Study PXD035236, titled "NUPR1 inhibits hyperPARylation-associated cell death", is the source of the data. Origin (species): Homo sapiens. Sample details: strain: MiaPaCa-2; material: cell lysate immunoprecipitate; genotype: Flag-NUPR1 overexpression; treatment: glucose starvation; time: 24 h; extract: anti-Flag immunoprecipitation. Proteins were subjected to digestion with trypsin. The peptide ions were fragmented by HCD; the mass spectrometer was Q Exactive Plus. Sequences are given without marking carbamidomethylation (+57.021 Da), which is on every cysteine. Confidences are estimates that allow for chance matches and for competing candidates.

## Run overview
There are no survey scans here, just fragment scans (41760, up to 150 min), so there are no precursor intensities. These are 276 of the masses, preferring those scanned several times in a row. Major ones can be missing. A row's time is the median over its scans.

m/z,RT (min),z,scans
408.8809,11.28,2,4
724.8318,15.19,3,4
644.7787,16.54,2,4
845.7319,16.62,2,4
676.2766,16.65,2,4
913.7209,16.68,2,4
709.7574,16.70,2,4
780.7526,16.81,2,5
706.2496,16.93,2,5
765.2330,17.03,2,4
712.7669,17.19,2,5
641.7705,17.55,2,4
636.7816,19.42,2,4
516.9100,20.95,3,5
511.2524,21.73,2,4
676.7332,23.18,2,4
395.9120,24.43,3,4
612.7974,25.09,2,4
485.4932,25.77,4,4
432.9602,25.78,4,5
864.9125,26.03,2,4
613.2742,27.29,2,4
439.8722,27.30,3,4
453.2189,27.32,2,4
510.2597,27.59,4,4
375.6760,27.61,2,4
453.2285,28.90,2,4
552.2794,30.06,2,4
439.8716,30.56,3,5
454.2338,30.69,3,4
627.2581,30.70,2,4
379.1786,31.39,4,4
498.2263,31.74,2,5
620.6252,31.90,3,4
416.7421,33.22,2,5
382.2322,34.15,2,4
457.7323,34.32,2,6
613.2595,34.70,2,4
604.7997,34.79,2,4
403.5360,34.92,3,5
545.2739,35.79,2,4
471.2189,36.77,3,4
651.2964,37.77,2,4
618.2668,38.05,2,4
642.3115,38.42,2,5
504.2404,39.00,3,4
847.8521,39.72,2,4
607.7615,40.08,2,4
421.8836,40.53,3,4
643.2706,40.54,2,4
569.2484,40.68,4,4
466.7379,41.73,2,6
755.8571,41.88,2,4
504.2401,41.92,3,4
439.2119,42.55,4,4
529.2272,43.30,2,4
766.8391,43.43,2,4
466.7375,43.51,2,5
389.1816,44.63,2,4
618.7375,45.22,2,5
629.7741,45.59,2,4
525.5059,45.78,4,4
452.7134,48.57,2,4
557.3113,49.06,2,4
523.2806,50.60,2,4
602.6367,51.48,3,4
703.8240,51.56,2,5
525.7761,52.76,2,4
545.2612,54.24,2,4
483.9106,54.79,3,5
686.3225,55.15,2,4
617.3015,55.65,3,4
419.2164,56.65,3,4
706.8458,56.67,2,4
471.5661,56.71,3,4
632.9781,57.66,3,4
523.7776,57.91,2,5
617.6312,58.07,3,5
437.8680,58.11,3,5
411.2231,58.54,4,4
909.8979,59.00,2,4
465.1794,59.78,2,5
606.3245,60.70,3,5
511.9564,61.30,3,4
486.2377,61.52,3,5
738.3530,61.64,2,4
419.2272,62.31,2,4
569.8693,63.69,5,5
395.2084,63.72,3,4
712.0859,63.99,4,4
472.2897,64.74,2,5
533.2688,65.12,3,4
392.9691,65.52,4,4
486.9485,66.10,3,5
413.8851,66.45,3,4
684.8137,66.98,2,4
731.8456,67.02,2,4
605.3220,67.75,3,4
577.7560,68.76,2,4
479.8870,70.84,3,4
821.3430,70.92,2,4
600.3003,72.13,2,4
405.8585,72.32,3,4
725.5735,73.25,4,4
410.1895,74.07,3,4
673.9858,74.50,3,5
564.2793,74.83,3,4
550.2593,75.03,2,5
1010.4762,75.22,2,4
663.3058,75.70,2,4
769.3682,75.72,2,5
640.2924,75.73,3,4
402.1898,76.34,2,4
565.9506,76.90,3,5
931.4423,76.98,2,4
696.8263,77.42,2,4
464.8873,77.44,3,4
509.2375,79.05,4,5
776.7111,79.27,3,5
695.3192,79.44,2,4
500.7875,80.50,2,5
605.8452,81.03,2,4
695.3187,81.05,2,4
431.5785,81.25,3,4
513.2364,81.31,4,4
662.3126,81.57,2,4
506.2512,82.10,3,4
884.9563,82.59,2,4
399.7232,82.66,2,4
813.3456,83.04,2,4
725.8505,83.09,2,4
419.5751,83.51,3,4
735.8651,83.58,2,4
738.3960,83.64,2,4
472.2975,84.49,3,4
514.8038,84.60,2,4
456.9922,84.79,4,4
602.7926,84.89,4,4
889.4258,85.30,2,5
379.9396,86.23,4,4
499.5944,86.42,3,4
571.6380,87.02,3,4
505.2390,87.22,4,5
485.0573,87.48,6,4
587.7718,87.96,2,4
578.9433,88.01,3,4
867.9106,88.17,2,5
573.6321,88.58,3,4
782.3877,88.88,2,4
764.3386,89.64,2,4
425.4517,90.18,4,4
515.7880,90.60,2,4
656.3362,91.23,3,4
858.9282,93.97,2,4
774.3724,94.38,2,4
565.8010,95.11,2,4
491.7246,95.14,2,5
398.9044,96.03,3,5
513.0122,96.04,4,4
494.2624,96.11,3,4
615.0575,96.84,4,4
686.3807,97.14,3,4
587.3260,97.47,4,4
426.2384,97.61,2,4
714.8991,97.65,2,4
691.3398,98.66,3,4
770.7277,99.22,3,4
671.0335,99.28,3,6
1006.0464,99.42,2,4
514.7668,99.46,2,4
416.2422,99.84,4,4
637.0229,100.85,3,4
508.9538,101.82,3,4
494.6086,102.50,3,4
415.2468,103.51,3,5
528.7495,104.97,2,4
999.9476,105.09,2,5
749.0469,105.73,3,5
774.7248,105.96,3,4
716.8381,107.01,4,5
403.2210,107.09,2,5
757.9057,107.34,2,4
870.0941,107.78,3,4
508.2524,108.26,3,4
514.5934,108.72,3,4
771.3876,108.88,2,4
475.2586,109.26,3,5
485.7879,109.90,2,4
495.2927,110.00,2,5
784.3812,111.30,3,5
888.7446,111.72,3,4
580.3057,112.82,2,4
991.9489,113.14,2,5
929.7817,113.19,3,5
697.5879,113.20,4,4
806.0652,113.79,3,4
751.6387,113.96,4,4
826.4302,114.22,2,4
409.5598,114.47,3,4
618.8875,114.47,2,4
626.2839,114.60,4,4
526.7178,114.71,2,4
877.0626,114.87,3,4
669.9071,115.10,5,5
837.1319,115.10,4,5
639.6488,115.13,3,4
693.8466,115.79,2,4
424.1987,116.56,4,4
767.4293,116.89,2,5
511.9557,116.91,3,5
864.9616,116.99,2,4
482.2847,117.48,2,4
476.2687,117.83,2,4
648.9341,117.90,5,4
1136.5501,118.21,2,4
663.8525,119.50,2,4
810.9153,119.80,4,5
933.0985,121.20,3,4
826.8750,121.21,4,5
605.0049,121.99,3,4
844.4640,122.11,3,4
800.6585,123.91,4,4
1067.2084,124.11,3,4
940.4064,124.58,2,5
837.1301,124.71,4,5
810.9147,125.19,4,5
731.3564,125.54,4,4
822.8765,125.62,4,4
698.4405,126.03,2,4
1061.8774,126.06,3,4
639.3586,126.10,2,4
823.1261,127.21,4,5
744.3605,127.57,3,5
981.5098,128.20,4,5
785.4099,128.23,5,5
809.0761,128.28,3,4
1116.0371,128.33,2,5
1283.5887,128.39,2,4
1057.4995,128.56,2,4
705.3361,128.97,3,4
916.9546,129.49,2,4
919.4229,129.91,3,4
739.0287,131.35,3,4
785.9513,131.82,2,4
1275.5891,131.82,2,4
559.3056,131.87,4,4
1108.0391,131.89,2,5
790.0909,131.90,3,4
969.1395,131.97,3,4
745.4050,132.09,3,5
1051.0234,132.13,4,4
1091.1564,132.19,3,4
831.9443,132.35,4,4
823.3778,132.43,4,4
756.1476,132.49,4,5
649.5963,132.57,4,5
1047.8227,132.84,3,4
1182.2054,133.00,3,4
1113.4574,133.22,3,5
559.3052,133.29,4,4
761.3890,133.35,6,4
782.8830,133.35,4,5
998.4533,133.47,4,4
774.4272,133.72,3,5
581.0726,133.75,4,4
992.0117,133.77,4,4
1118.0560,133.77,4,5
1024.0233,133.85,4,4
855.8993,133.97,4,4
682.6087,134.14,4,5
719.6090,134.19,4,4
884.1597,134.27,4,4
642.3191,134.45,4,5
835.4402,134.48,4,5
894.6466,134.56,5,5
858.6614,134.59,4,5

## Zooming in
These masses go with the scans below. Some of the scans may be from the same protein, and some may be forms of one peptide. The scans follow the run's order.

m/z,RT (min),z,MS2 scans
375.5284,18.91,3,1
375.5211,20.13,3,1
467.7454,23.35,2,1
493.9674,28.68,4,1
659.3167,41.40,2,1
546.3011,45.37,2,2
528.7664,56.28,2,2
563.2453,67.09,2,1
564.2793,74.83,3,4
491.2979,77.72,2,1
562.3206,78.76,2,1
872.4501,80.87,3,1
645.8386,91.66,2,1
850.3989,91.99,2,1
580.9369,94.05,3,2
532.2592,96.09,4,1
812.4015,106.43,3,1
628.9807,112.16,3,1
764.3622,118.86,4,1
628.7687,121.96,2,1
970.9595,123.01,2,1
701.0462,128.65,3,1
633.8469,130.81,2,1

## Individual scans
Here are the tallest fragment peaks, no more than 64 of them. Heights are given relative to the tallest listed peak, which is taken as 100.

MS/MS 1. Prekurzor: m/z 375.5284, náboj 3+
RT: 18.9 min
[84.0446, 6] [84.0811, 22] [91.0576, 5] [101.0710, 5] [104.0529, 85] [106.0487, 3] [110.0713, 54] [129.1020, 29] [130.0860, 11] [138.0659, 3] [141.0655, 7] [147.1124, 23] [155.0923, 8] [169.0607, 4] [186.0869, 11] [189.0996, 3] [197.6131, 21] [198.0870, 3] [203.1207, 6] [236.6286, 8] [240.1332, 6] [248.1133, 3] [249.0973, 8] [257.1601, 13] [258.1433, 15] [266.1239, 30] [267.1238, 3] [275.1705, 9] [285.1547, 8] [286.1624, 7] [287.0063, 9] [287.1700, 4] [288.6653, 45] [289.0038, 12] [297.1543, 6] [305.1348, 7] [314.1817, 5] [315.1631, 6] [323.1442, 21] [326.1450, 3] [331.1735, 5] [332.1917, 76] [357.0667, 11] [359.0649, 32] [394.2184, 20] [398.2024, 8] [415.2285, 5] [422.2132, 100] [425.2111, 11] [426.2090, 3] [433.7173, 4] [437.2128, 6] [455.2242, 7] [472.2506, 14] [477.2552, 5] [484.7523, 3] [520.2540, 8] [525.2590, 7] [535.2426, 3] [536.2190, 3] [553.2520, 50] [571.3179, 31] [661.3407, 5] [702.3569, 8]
Peak labels: -
Proposed peptides: no peptide assigned

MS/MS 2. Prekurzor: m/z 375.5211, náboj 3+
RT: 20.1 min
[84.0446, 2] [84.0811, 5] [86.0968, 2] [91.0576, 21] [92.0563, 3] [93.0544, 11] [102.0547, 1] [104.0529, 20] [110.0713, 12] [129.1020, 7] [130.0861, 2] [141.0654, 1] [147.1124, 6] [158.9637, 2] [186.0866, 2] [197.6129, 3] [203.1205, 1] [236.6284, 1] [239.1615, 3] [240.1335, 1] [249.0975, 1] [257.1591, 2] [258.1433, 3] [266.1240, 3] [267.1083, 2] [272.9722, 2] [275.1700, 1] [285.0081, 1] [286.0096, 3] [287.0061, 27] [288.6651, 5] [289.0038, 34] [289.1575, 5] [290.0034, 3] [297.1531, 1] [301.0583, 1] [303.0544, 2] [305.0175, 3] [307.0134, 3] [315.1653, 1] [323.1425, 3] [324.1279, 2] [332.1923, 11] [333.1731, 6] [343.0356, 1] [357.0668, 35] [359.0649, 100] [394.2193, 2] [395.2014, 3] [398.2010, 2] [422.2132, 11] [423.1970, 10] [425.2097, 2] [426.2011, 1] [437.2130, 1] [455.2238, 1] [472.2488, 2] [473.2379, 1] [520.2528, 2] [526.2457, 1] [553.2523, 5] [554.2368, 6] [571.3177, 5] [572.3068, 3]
Peak labels: -
Proposed peptides: not identified

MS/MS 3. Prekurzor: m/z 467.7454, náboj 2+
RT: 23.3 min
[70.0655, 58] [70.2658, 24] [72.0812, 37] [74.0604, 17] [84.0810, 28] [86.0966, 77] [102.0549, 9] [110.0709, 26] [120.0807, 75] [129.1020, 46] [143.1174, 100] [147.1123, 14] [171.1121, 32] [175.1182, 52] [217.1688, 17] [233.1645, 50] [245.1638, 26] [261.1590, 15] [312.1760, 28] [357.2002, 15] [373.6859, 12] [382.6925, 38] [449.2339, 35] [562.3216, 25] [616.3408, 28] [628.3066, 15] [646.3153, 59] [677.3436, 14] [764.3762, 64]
Peak labels: {"175.1182": "y1 +R", "312.1760": "y2 +H", "449.2339": "y3 +H", "562.3216": "y4 +I", "677.3436": "y5 +D", "764.3762": "y6 +S", "382.6925": "y6++", "171.1121": "b2 +GL", "373.6859": "y6-H2O++", "143.1174": "a2", "86.0966": "immonium L/I", "110.0709": "immonium H"}
Proposed peptides:
* GLSDIHHR: 99%

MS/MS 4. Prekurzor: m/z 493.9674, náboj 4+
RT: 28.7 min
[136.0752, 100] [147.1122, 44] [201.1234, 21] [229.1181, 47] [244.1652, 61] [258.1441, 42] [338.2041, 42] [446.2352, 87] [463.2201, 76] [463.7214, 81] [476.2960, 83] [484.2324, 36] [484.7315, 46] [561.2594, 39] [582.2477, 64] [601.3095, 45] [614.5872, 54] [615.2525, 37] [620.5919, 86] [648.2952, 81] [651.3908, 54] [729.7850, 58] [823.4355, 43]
Peak labels: {"446.2352": "y4", "561.2594": "y5 +N[+0.9840]", "648.2952": "y6 +S", "729.7850": "y13++", "582.2477": "y16+++ +ASK", "620.5919": "y17+++ +D", "229.1181": "b2 +ID", "258.1441": "b5++ +ASK", "201.1234": "a2"}
Proposed peptides:
* IDASKNEEDEGHSN[+0.9840]SSPR: 90%

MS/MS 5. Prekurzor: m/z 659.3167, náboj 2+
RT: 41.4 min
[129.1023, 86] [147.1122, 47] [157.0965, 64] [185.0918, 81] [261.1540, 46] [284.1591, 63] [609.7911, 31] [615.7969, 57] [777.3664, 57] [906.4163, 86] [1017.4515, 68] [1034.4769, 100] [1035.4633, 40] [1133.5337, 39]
Peak labels: {"147.1122": "y1 +K", "261.1540": "y2 +N", "777.3664": "y7", "906.4163": "y8 +E", "1034.4769": "y9 +Q", "1133.5337": "y10 +V", "615.7969": "y11++ +P", "185.0918": "b2 +SP", "284.1591": "b3 +V", "129.1023": "y1-H2O", "1017.4515": "y9-NH3", "157.0965": "a2"}
Proposed peptides:
* SPVQENSSDLNK: 99%

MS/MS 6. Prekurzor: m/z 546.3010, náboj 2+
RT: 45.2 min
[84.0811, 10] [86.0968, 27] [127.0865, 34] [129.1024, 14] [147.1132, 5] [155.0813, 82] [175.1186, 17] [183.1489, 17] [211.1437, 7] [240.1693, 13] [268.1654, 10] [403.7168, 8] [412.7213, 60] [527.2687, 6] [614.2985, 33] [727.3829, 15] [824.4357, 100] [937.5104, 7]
Peak labels: {"175.1186": "y1 +R", "527.2687": "y4 +SQH", "614.2985": "y5 +S", "727.3829": "y6 +L", "824.4357": "y7 +P", "412.7213": "y7++", "155.0813": "b2 +GP", "268.1654": "b3 +L", "403.7168": "y7-H2O++", "127.0865": "a2", "240.1693": "a3", "183.1489": "int(PL-CO)", "211.1437": "int(PL)", "86.0968": "immonium L/I"}
Proposed peptides:
* GPLPLSSQHR: 99%

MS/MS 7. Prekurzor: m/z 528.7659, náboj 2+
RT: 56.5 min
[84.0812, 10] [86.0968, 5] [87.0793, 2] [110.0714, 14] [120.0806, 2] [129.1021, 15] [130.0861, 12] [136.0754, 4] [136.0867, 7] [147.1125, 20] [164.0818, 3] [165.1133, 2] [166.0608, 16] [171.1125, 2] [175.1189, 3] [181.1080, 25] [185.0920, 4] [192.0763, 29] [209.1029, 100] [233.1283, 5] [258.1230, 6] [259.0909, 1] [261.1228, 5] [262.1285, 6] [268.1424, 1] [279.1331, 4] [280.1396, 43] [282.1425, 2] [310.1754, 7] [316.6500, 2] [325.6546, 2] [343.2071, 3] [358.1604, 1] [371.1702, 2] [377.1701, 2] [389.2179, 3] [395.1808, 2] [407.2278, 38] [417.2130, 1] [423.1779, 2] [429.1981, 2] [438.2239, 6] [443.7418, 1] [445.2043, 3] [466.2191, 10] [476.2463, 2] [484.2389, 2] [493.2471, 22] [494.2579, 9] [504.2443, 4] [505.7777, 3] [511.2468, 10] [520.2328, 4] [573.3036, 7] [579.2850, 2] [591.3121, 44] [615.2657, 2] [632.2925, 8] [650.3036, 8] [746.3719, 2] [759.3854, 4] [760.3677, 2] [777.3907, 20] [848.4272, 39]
Peak labels: {"147.1125": "y1 +K", "310.1754": "y2 +Y", "407.2278": "y3 +P", "494.2579": "y4 +S", "591.3121": "y5 +P", "777.3907": "y6 +W", "848.4272": "y7 +A", "493.2471": "y8++ +H", "209.1029": "b2 +AH", "280.1396": "b3 +A", "466.2191": "b4 +W", "282.1425": "b5++ +P", "650.3036": "b6 +S", "325.6546": "b6++", "129.1021": "y1-H2O", "130.0861": "y1-NH3", "389.2179": "y3-H2O", "476.2463": "y4-H2O", "573.3036": "y5-H2O", "759.3854": "y6-H2O", "760.3677": "y6-NH3", "484.2389": "y8-H2O++", "262.1285": "b3-H2O", "632.2925": "b6-H2O", "316.6500": "b6-H2O++", "181.1080": "a2", "438.2239": "a4", "185.0920": "int(PS)", "233.1283": "int(PY-CO)", "258.1230": "int(AW)", "261.1228": "int(PY)", "371.1702": "int(WPS)", "395.1808": "int(HAW)", "445.2043": "int(PSPY)", "84.0812": "immonium K-NH3", "110.0714": "immonium H", "136.0754": "immonium Y"}
Proposed peptides:
* AHAWPSPYK: 99%

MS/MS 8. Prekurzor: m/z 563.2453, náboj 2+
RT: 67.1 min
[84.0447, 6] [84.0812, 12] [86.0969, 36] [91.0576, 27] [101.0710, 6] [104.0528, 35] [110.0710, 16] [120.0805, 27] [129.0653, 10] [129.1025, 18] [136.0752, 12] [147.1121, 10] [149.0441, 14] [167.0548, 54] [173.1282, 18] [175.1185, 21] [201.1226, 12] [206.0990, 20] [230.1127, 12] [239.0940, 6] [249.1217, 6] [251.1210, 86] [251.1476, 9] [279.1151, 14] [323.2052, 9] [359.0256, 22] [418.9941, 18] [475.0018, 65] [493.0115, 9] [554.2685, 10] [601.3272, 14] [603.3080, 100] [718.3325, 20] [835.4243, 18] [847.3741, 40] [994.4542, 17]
Peak labels: {"175.1185": "y1 +R", "603.3080": "y5", "718.3325": "y6 +D", "847.3741": "y7 +E", "994.4542": "y8 +F", "279.1151": "b2 +MF", "251.1210": "a2", "84.0447": "immonium E-H2O", "104.0528": "immonium M", "120.0805": "immonium F"}
Proposed peptides:
* MFEDPETTR: 85%
* none of these: 15%

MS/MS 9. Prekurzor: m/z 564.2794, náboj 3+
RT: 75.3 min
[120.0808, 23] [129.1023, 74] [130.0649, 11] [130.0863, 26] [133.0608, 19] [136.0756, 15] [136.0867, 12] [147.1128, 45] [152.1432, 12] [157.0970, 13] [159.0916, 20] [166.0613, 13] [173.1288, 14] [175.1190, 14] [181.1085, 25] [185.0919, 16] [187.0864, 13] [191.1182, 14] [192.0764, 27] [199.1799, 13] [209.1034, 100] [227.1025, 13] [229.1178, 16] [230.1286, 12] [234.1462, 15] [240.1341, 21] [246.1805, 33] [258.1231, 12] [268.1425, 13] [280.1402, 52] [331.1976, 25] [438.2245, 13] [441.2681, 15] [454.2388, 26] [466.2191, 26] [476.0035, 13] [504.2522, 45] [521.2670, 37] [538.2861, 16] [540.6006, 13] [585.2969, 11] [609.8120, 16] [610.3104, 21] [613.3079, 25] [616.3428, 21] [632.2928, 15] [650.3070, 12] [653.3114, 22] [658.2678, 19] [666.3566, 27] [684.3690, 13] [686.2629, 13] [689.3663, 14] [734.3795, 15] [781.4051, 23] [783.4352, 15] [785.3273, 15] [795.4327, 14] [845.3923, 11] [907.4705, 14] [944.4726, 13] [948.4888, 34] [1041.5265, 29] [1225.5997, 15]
Relative to scan 7, this peptide measures about 634.30 Da heavier. Recurring here: scan 7's b2, b3, b4, b6 and y1. Moved by the same mass: that scan's y2 to 944.4726 (y7 here), y3 to 1041.5265 (y8 here), y5 to 1225.5997 (y10 here).
Peak labels: {"147.1128": "y1 +K", "246.1805": "y2 +V", "538.2861": "y4 +YE", "653.3114": "y5 +D", "781.4051": "y6 +K", "944.4726": "y7 +Y", "1041.5265": "y8 +P", "521.2670": "y8++", "1225.5997": "y10 +PS", "613.3079": "y10++", "540.6006": "y13+++ +HAW", "209.1034": "b2 +AH", "280.1402": "b3 +A", "466.2191": "b4 +W", "650.3070": "b6 +PS", "129.1023": "y1-H2O", "130.0863": "y1-NH3", "632.2928": "b6-H2O", "181.1085": "a2", "438.2245": "a4", "157.0970": "int(PS-CO)", "185.0919": "int(PS)", "229.1178": "int(EV)", "230.1286": "int(AW-CO)", "258.1231": "int(AW)", "136.0756": "immonium Y", "159.0916": "immonium W"}
Proposed peptides:
* AHAWPSPYKDYEVK: 99%

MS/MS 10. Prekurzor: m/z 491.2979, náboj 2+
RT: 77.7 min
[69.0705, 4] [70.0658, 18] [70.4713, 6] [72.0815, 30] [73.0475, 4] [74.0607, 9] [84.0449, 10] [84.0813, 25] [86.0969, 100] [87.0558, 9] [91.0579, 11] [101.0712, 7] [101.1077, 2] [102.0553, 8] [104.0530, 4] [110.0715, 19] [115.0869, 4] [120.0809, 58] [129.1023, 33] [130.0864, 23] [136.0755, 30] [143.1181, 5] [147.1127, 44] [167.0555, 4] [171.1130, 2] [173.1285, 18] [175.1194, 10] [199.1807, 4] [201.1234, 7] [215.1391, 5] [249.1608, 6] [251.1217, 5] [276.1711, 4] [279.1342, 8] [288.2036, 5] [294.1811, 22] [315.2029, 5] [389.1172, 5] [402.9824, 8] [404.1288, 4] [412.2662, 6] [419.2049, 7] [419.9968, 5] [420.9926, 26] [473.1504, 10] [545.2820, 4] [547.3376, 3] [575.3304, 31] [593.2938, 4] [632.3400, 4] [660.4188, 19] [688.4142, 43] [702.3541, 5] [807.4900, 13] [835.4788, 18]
Peak labels: {"147.1127": "y1 +K", "294.1811": "y2 +F", "412.2662": "b4", "575.3304": "b5 +Y", "688.4142": "b6 +L", "835.4788": "b7 +F", "129.1023": "y1-H2O", "130.0864": "y1-NH3", "276.1711": "y2-H2O", "547.3376": "a5", "660.4188": "a6", "807.4900": "a7", "84.0813": "immonium K-NH3", "86.0969": "immonium L/I", "101.1077": "immonium K", "120.0809": "immonium F", "136.0755": "immonium Y"}
Proposed peptides:
* RIAAYLFK: 65%
* none of these: 35%

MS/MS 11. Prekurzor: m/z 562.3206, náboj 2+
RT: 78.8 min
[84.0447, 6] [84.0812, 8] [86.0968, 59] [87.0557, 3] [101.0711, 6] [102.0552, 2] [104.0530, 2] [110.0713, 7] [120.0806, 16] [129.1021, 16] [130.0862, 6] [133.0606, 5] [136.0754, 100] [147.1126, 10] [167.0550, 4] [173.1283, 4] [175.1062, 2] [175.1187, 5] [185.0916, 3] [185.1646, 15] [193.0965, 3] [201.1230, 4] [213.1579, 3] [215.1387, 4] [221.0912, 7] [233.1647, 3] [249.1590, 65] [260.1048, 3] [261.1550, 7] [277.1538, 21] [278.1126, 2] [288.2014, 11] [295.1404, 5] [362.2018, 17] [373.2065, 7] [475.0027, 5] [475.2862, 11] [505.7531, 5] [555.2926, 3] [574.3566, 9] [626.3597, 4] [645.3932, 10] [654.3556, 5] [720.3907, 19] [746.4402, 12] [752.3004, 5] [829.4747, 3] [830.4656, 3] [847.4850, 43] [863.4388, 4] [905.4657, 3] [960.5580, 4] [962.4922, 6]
Peak labels: {"147.1126": "y1 +K", "261.1550": "y2 +N", "362.2018": "y3 +T", "475.2862": "y4 +I", "574.3566": "y5 +V", "645.3932": "y6 +A", "746.4402": "y7 +T", "847.4850": "y8 +T", "277.1538": "b2 +YL", "129.1021": "y1-H2O", "130.0862": "y1-NH3", "829.4747": "y8-H2O", "830.4656": "y8-NH3", "249.1590": "a2", "185.1646": "int(VI-CO)", "213.1579": "int(VI)", "215.1387": "int(LT)", "373.2065": "int(TTAV)", "84.0812": "immonium K-NH3", "86.0968": "immonium L/I", "87.0557": "immonium N", "136.0754": "immonium Y"}
Proposed peptides:
* YLTTAVITNK: 99%
Another precursor seems to contribute: YGGQPLFSEK (2+, m/z 563.28): b2 221.0912, b3 278.1126, y6 720.3907, y8 905.4657, y9 962.4922

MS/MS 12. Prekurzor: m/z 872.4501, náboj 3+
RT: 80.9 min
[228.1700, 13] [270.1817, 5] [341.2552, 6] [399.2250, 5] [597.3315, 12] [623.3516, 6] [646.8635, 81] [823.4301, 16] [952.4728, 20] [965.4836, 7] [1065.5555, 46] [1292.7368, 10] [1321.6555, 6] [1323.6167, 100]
Peak labels: {"597.3315": "y10++", "1292.7368": "y11 +V", "646.8635": "y11++", "1323.6167": "b11"}
Proposed peptides:
* MFFFHVQDLASVINTLTELFSR: 60%
* none of these: 40%

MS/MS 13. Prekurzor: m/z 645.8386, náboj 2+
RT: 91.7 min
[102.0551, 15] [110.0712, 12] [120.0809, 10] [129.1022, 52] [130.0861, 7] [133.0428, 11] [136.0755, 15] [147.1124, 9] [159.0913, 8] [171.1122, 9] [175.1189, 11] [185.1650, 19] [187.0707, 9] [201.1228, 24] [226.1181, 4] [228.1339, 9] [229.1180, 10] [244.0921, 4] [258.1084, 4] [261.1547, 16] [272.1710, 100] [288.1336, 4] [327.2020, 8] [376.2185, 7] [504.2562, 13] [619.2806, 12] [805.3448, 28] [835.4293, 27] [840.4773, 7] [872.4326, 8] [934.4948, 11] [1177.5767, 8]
Peak labels: {"147.1124": "y1 +K", "376.2185": "y4 +AGT", "835.4293": "y8", "934.4948": "y9 +V", "1177.5767": "y12 +GGE", "171.1122": "b2 +LG", "228.1339": "b3 +G", "129.1022": "y1-H2O", "130.0861": "y1-NH3", "102.0551": "immonium E", "133.0428": "immonium C(cam)"}
Proposed peptides:
* LGGEVSCLVAGTK: 98%

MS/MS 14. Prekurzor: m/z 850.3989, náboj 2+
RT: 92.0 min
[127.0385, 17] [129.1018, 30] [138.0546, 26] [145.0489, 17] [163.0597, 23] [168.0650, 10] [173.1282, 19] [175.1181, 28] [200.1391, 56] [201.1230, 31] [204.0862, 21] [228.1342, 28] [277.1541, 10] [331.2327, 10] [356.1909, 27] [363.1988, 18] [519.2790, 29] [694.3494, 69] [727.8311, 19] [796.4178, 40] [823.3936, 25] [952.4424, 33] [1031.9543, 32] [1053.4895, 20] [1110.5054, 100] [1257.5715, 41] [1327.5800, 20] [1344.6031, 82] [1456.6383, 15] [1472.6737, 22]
Peak labels: {"175.1181": "y1 +R", "363.1988": "y3 +ST", "694.3494": "y6 +PAY", "823.3936": "y7 +E", "952.4424": "y8 +E", "1053.4895": "y9 +T", "1110.5054": "y10 +G", "1257.5715": "y11 +F", "1344.6031": "y12 +S", "1472.6737": "y13 +Q", "228.1342": "b2 +NL", "356.1909": "b3 +Q", "1327.5800": "y12-NH3", "727.8311": "y13-H2O++", "200.1391": "a2"}
Proposed peptides:
* NLQSFGTEEPAYSTR: 99%

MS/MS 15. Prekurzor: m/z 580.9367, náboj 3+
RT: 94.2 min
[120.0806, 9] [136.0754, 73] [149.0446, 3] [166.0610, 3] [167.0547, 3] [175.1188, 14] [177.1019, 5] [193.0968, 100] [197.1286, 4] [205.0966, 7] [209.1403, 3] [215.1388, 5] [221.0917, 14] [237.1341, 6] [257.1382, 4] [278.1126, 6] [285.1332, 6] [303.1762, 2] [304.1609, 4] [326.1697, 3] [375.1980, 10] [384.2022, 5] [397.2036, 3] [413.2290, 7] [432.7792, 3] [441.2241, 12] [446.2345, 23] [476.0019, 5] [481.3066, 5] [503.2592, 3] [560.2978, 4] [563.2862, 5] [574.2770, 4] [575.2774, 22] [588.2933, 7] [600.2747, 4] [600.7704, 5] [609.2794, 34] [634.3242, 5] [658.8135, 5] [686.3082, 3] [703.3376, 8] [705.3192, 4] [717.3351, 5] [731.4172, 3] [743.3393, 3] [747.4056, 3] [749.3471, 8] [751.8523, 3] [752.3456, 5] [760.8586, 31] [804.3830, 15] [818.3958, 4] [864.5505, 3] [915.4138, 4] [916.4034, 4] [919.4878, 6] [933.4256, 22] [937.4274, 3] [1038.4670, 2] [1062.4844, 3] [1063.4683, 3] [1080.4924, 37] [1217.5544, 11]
Peak labels: {"175.1188": "y1 +R", "304.1609": "y2 +E", "375.1980": "y3 +A", "446.2345": "y4 +A", "575.2774": "y5 +E", "703.3376": "y6 +Q", "804.3830": "y7 +T", "933.4256": "y8 +E", "1080.4924": "y9 +F", "1217.5544": "y10 +H", "609.2794": "y10++", "658.8135": "y11++ +V", "760.8586": "y13++ +GF", "221.0917": "b2 +GY", "278.1126": "b3 +G", "937.4274": "b8", "1038.4670": "b9 +T", "686.3082": "y6-NH3", "915.4138": "y8-H2O", "916.4034": "y8-NH3", "1062.4844": "y9-H2O", "1063.4683": "y9-NH3", "600.2747": "y10-H2O++", "600.7704": "y10-NH3++", "751.8523": "y13-H2O++", "752.3456": "y13-NH3++", "193.0968": "a2", "177.1019": "int(GF-CO)", "205.0966": "int(GF)", "209.1403": "int(VH-CO)", "237.1341": "int(VH)", "257.1382": "int(HF-CO)", "285.1332": "int(HF)", "384.2022": "int(FVH)", "441.2241": "int(GFVH)", "120.0806": "immonium F", "136.0754": "immonium Y"}
Proposed peptides:
* GYGFVHFETQEAAER: 99%

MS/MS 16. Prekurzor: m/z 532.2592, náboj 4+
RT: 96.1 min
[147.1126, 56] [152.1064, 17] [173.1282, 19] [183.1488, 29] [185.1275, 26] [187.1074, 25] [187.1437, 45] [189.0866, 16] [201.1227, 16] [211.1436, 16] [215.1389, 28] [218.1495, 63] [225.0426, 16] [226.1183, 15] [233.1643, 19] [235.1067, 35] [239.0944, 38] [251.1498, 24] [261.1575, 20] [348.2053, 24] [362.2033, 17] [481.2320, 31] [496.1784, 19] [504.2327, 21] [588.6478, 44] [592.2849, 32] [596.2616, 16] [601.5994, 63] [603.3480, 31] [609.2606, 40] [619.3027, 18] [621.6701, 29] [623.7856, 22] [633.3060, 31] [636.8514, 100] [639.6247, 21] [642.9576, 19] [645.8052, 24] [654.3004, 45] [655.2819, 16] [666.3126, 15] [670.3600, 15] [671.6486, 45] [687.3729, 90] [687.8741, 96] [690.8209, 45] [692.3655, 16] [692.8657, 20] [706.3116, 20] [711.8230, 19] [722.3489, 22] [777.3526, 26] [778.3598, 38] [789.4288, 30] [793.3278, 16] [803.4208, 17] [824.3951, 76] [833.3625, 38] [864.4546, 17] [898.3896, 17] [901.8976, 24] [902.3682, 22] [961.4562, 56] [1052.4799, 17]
Peak labels: {"147.1126": "y1 +K", "218.1495": "y2 +A", "654.3004": "y5 +CFE", "824.3951": "y7 +GI", "961.4562": "y8 +H", "481.2320": "y8++", "711.8230": "y12++", "833.3625": "y14++ +NE", "901.8976": "y15++ +H", "601.5994": "y15+++", "671.6486": "y17+++ +PL", "211.1436": "b2 +IP", "201.1227": "y2-NH3", "645.8052": "y11-NH3++", "183.1488": "a2", "348.2053": "int(PLH)", "496.1784": "int(HNED)", "706.3116": "int(PLHNED)"}
Proposed peptides:
* IPLHNEDAFQHGICFEAK: 99%

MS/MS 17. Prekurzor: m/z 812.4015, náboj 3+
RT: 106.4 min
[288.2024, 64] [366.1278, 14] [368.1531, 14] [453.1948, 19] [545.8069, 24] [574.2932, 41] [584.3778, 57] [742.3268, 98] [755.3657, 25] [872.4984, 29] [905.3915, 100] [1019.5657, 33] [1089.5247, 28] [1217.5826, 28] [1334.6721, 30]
Peak labels: {"584.3778": "y5", "872.4984": "y7 +CK", "1019.5657": "y8 +F", "545.8069": "y9++ +A", "1334.6721": "y11 +ED", "742.3268": "b6", "905.3915": "b7 +Y", "453.1948": "b7++"}
Proposed peptides:
* QRNPMDYPVEDAFCKPQLVK: 90%

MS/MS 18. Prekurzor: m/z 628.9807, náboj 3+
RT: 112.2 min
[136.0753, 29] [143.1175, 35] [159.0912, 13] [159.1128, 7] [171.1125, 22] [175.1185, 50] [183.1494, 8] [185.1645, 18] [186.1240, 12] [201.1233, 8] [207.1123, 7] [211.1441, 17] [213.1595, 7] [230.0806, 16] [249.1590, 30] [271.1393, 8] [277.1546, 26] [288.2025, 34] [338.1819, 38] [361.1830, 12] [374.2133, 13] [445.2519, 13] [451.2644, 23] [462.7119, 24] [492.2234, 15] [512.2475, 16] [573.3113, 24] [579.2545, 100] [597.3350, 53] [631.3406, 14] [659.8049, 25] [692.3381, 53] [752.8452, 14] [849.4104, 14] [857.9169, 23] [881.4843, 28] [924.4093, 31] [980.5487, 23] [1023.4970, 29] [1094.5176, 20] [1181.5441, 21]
Peak labels: {"175.1185": "y1 +R", "361.1830": "y3 +AD", "492.2234": "y4 +M", "579.2545": "y5 +S", "692.3381": "y6 +I", "1181.5441": "y11", "659.8049": "y12++ +H", "752.8452": "y13++ +W", "857.9169": "y15++ +PL", "171.1125": "b2 +VA", "1094.5176": "b10", "143.1175": "a2", "183.1494": "int(PL-CO)", "185.1645": "int(VI-CO)", "201.1233": "int(IS)", "211.1441": "int(PL)", "213.1595": "int(VI)", "159.0912": "immonium W"}
Proposed peptides:
* VAPLWHSSSEVISMADR: 99%

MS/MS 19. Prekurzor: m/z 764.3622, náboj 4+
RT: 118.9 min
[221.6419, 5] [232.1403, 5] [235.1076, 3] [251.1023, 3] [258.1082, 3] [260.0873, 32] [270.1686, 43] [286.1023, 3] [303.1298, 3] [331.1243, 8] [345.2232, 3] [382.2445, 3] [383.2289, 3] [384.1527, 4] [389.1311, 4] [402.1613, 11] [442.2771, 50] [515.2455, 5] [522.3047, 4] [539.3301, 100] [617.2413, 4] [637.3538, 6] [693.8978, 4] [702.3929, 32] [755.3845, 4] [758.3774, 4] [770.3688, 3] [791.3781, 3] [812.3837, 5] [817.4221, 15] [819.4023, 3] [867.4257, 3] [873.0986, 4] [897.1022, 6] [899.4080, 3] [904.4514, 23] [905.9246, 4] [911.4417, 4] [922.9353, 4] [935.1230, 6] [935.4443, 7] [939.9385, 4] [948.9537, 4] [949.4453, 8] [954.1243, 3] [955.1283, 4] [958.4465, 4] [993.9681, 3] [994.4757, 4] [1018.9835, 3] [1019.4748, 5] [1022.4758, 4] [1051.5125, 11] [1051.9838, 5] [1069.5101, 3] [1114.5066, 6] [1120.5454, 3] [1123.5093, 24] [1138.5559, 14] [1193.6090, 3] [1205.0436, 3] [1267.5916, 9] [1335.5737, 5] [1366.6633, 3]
Peak labels: {"232.1403": "y2 +GR", "345.2232": "y3 +L", "442.2771": "y4 +P", "221.6419": "y4++", "539.3301": "y5 +P", "270.1686": "y5++", "702.3929": "y6 +Y", "770.3688": "y13++", "260.0873": "b3 +SGD", "331.1243": "b4 +A", "402.1613": "b5 +A", "515.2455": "b6 +I", "522.3047": "y5-NH3", "384.1527": "b5-H2O", "303.1298": "a4", "235.1076": "int(SF)", "258.1082": "int(DAA)", "382.2445": "int(VPGK)"}
Proposed peptides:
* SGDAAIVEM[+15.9949]VPGKPM[+15.9949]CVESFSQYPPLGR: 85%
* none of these: 15%

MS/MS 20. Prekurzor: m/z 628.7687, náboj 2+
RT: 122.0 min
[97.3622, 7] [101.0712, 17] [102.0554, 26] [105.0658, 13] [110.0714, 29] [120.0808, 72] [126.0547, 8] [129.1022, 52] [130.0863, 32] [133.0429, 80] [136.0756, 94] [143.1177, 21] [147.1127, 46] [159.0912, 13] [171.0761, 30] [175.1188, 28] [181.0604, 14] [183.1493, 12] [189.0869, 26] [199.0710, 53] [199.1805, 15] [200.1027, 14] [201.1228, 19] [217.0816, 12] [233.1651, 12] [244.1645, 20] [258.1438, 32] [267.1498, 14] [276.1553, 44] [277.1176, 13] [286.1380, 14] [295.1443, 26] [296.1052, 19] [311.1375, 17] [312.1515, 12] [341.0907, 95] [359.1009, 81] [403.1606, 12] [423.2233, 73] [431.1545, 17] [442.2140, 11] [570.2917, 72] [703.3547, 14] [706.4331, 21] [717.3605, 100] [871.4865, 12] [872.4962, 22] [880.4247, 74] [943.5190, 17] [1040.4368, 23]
Peak labels: {"147.1127": "y1 +K", "276.1553": "y2 +E", "423.2233": "y3 +F", "570.2917": "y4 +F", "717.3605": "y5 +F", "880.4247": "y6 +Y", "217.0816": "b2 +ES", "129.1022": "y1-H2O", "130.0863": "y1-NH3", "258.1438": "y2-H2O", "199.0710": "b2-H2O", "359.1009": "b3-H2O", "102.0554": "a1", "189.0869": "a2", "267.1498": "int(FF-CO)", "277.1176": "int(FE)", "295.1443": "int(FF)", "311.1375": "int(YF)", "442.2140": "int(FFF)", "120.0808": "immonium F", "133.0429": "immonium C(cam)", "136.0756": "immonium Y"}
Proposed peptides:
* ESCYFFFEK: 99%

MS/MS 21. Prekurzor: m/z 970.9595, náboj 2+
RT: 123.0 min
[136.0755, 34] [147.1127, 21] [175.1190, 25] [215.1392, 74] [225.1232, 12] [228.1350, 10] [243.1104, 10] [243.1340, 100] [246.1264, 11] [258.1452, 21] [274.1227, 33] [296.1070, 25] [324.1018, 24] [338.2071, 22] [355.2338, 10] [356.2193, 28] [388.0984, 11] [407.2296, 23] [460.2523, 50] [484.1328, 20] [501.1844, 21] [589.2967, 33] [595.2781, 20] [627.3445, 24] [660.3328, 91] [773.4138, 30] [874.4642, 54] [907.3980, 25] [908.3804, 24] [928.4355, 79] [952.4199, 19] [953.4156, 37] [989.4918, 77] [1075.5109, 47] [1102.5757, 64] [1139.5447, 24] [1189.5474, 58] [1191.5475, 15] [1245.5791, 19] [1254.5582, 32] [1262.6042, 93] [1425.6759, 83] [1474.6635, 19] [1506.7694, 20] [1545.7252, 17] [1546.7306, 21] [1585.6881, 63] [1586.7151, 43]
Peak labels: {"147.1127": "y1 +K", "460.2523": "y4 +NQA", "589.2967": "y5 +E", "660.3328": "y6 +A", "773.4138": "y7 +I", "874.4642": "y8 +T", "989.4918": "y9 +D", "1102.5757": "y10 +L", "1262.6042": "y11 +C", "1425.6759": "y12 +Y", "1585.6881": "y13 +C", "243.1340": "b2 +EL", "356.2193": "b3 +I", "952.4199": "b7", "1245.5791": "y11-NH3", "225.1232": "b2-H2O", "338.2071": "b3-H2O", "215.1392": "a2", "243.1104": "int(NQ)", "246.1264": "int(IC-CO)", "274.1227": "int(IC)", "296.1070": "int(CY-CO)", "324.1018": "int(CY)", "484.1328": "int(CYC)", "136.0755": "immonium Y"}
Proposed peptides:
* ELICYCLDTIAENQAK: 99%

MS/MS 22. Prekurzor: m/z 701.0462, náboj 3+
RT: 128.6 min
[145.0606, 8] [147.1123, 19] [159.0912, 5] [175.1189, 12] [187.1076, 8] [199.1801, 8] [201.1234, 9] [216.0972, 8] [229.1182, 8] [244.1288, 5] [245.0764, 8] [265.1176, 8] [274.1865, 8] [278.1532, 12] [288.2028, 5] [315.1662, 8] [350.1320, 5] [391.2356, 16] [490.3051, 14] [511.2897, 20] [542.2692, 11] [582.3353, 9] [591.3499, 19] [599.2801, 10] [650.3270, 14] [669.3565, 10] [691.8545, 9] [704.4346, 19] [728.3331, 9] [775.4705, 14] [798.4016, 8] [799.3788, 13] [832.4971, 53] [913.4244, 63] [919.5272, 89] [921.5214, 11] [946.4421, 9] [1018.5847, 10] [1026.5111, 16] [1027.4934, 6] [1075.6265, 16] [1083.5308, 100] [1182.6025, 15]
Peak labels: {"147.1123": "y1 +K", "278.1532": "y2 +M", "391.2356": "y3 +L", "490.3051": "y4 +V", "591.3499": "y5 +T", "704.4346": "y6 +L", "775.4705": "y7 +A", "832.4971": "y8 +G", "919.5272": "y9 +S", "1018.5847": "y10 +V", "1075.6265": "y11 +G", "315.1662": "b3 +KGE", "511.2897": "b5 +PV", "669.3565": "b7 +SA", "798.4016": "b8 +E", "913.4244": "b9 +D", "1026.5111": "b10 +L", "1083.5308": "b11 +G", "542.2692": "b11++", "1182.6025": "b12 +V", "145.0606": "int(SG)", "187.1076": "int(VS)", "201.1234": "int(TV)", "216.0972": "int(SGA)", "229.1182": "int(DL)", "244.1288": "int(GVS)", "245.0764": "int(ED)"}
Proposed peptides:
* KGEPVSAEDLGVSGALTVLMK: 99%

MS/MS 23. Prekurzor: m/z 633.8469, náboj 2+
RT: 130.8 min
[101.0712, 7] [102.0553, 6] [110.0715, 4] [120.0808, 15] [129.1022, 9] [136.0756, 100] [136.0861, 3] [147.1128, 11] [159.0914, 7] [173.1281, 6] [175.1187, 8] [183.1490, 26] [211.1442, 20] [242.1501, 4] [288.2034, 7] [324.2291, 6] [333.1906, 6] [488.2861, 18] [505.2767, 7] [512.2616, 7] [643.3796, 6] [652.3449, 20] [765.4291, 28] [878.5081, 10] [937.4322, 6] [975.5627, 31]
Peak labels: {"147.1128": "y1 +K", "333.1906": "y2 +W", "505.2767": "y4 +TA", "652.3449": "y5 +F", "765.4291": "y6 +I", "878.5081": "y7 +I", "975.5627": "y8 +P", "488.2861": "y8++", "129.1022": "y1-H2O", "101.0712": "a2", "183.1490": "int(PI-CO)", "211.1442": "int(PI)", "324.2291": "int(PII)", "643.3796": "int(PIIFTA)", "120.0808": "immonium F", "136.0756": "immonium Y", "159.0914": "immonium W"}
Proposed peptides:
* GAYPIIFTAWK: 99%

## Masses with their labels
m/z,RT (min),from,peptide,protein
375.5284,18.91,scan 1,unassigned,-
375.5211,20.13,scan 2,unassigned,-
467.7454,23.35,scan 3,GLSDIHHR,HMCES
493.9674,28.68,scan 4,IDASKNEEDEGHSN[+0.9840]SSPR,HNRNPD
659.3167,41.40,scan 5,SPVQENSSDLNK,CLDND1
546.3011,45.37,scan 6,GPLPLSSQHR,MATR3
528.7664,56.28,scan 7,AHAWPSPYK,GPRC5A
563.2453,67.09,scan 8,MFEDPETTR,EIF3E
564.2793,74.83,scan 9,AHAWPSPYKDYEVK,GPRC5A
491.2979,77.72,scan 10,RIAAYLFK (uncertain),"CLTC, if the peptide is right"
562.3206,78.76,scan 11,YLTTAVITNK,EIF3E
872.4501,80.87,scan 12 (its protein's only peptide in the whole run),MFFFHVQDLASVINTLTELFSR (uncertain),"C12orf60, if the peptide is right (rests on one peptide)"
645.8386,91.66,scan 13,LGGEVSCLVAGTK,ETFA
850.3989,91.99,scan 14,NLQSFGTEEPAYSTR,KAT7
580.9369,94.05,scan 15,GYGFVHFETQEAAER,PABPC1
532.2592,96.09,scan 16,IPLHNEDAFQHGICFEAK,NOS1AP
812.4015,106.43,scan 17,QRNPMDYPVEDAFCKPQLVK,GPRC5A
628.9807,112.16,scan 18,VAPLWHSSSEVISMADR,SIPA1L1
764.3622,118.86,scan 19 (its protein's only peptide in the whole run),SGDAAIVEM[+15.9949]VPGKPM[+15.9949]CVESFSQYPPLGR,EEF1A2 (rests on one peptide)
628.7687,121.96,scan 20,ESCYFFFEK,XRCC4
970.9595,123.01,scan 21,ELICYCLDTIAENQAK,XRCC4
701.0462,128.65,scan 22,KGEPVSAEDLGVSGALTVLMK,MTHFD1
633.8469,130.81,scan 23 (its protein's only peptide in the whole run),GAYPIIFTAWK,ARMC6 (rests on one peptide)

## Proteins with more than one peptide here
- Scans 7, 9 and 17: 3 peptides of Retinoic acid-induced protein 3 (GPRC5A, Q8NFJ5). These scans cover residues 271-290 and 340-353 of its 357 residues.
- Scans 8 and 11: 2 peptides of Eukaryotic translation initiation factor 3 subunit E (EIF3E, P60228). These scans cover residues 94-102 and 256-265 of its 445 residues.
- Scans 20 and 21: 2 peptides of DNA repair protein XRCC4 (XRCC4, Q13426). These scans cover residues 91-99 and 125-140 of its 336 residues.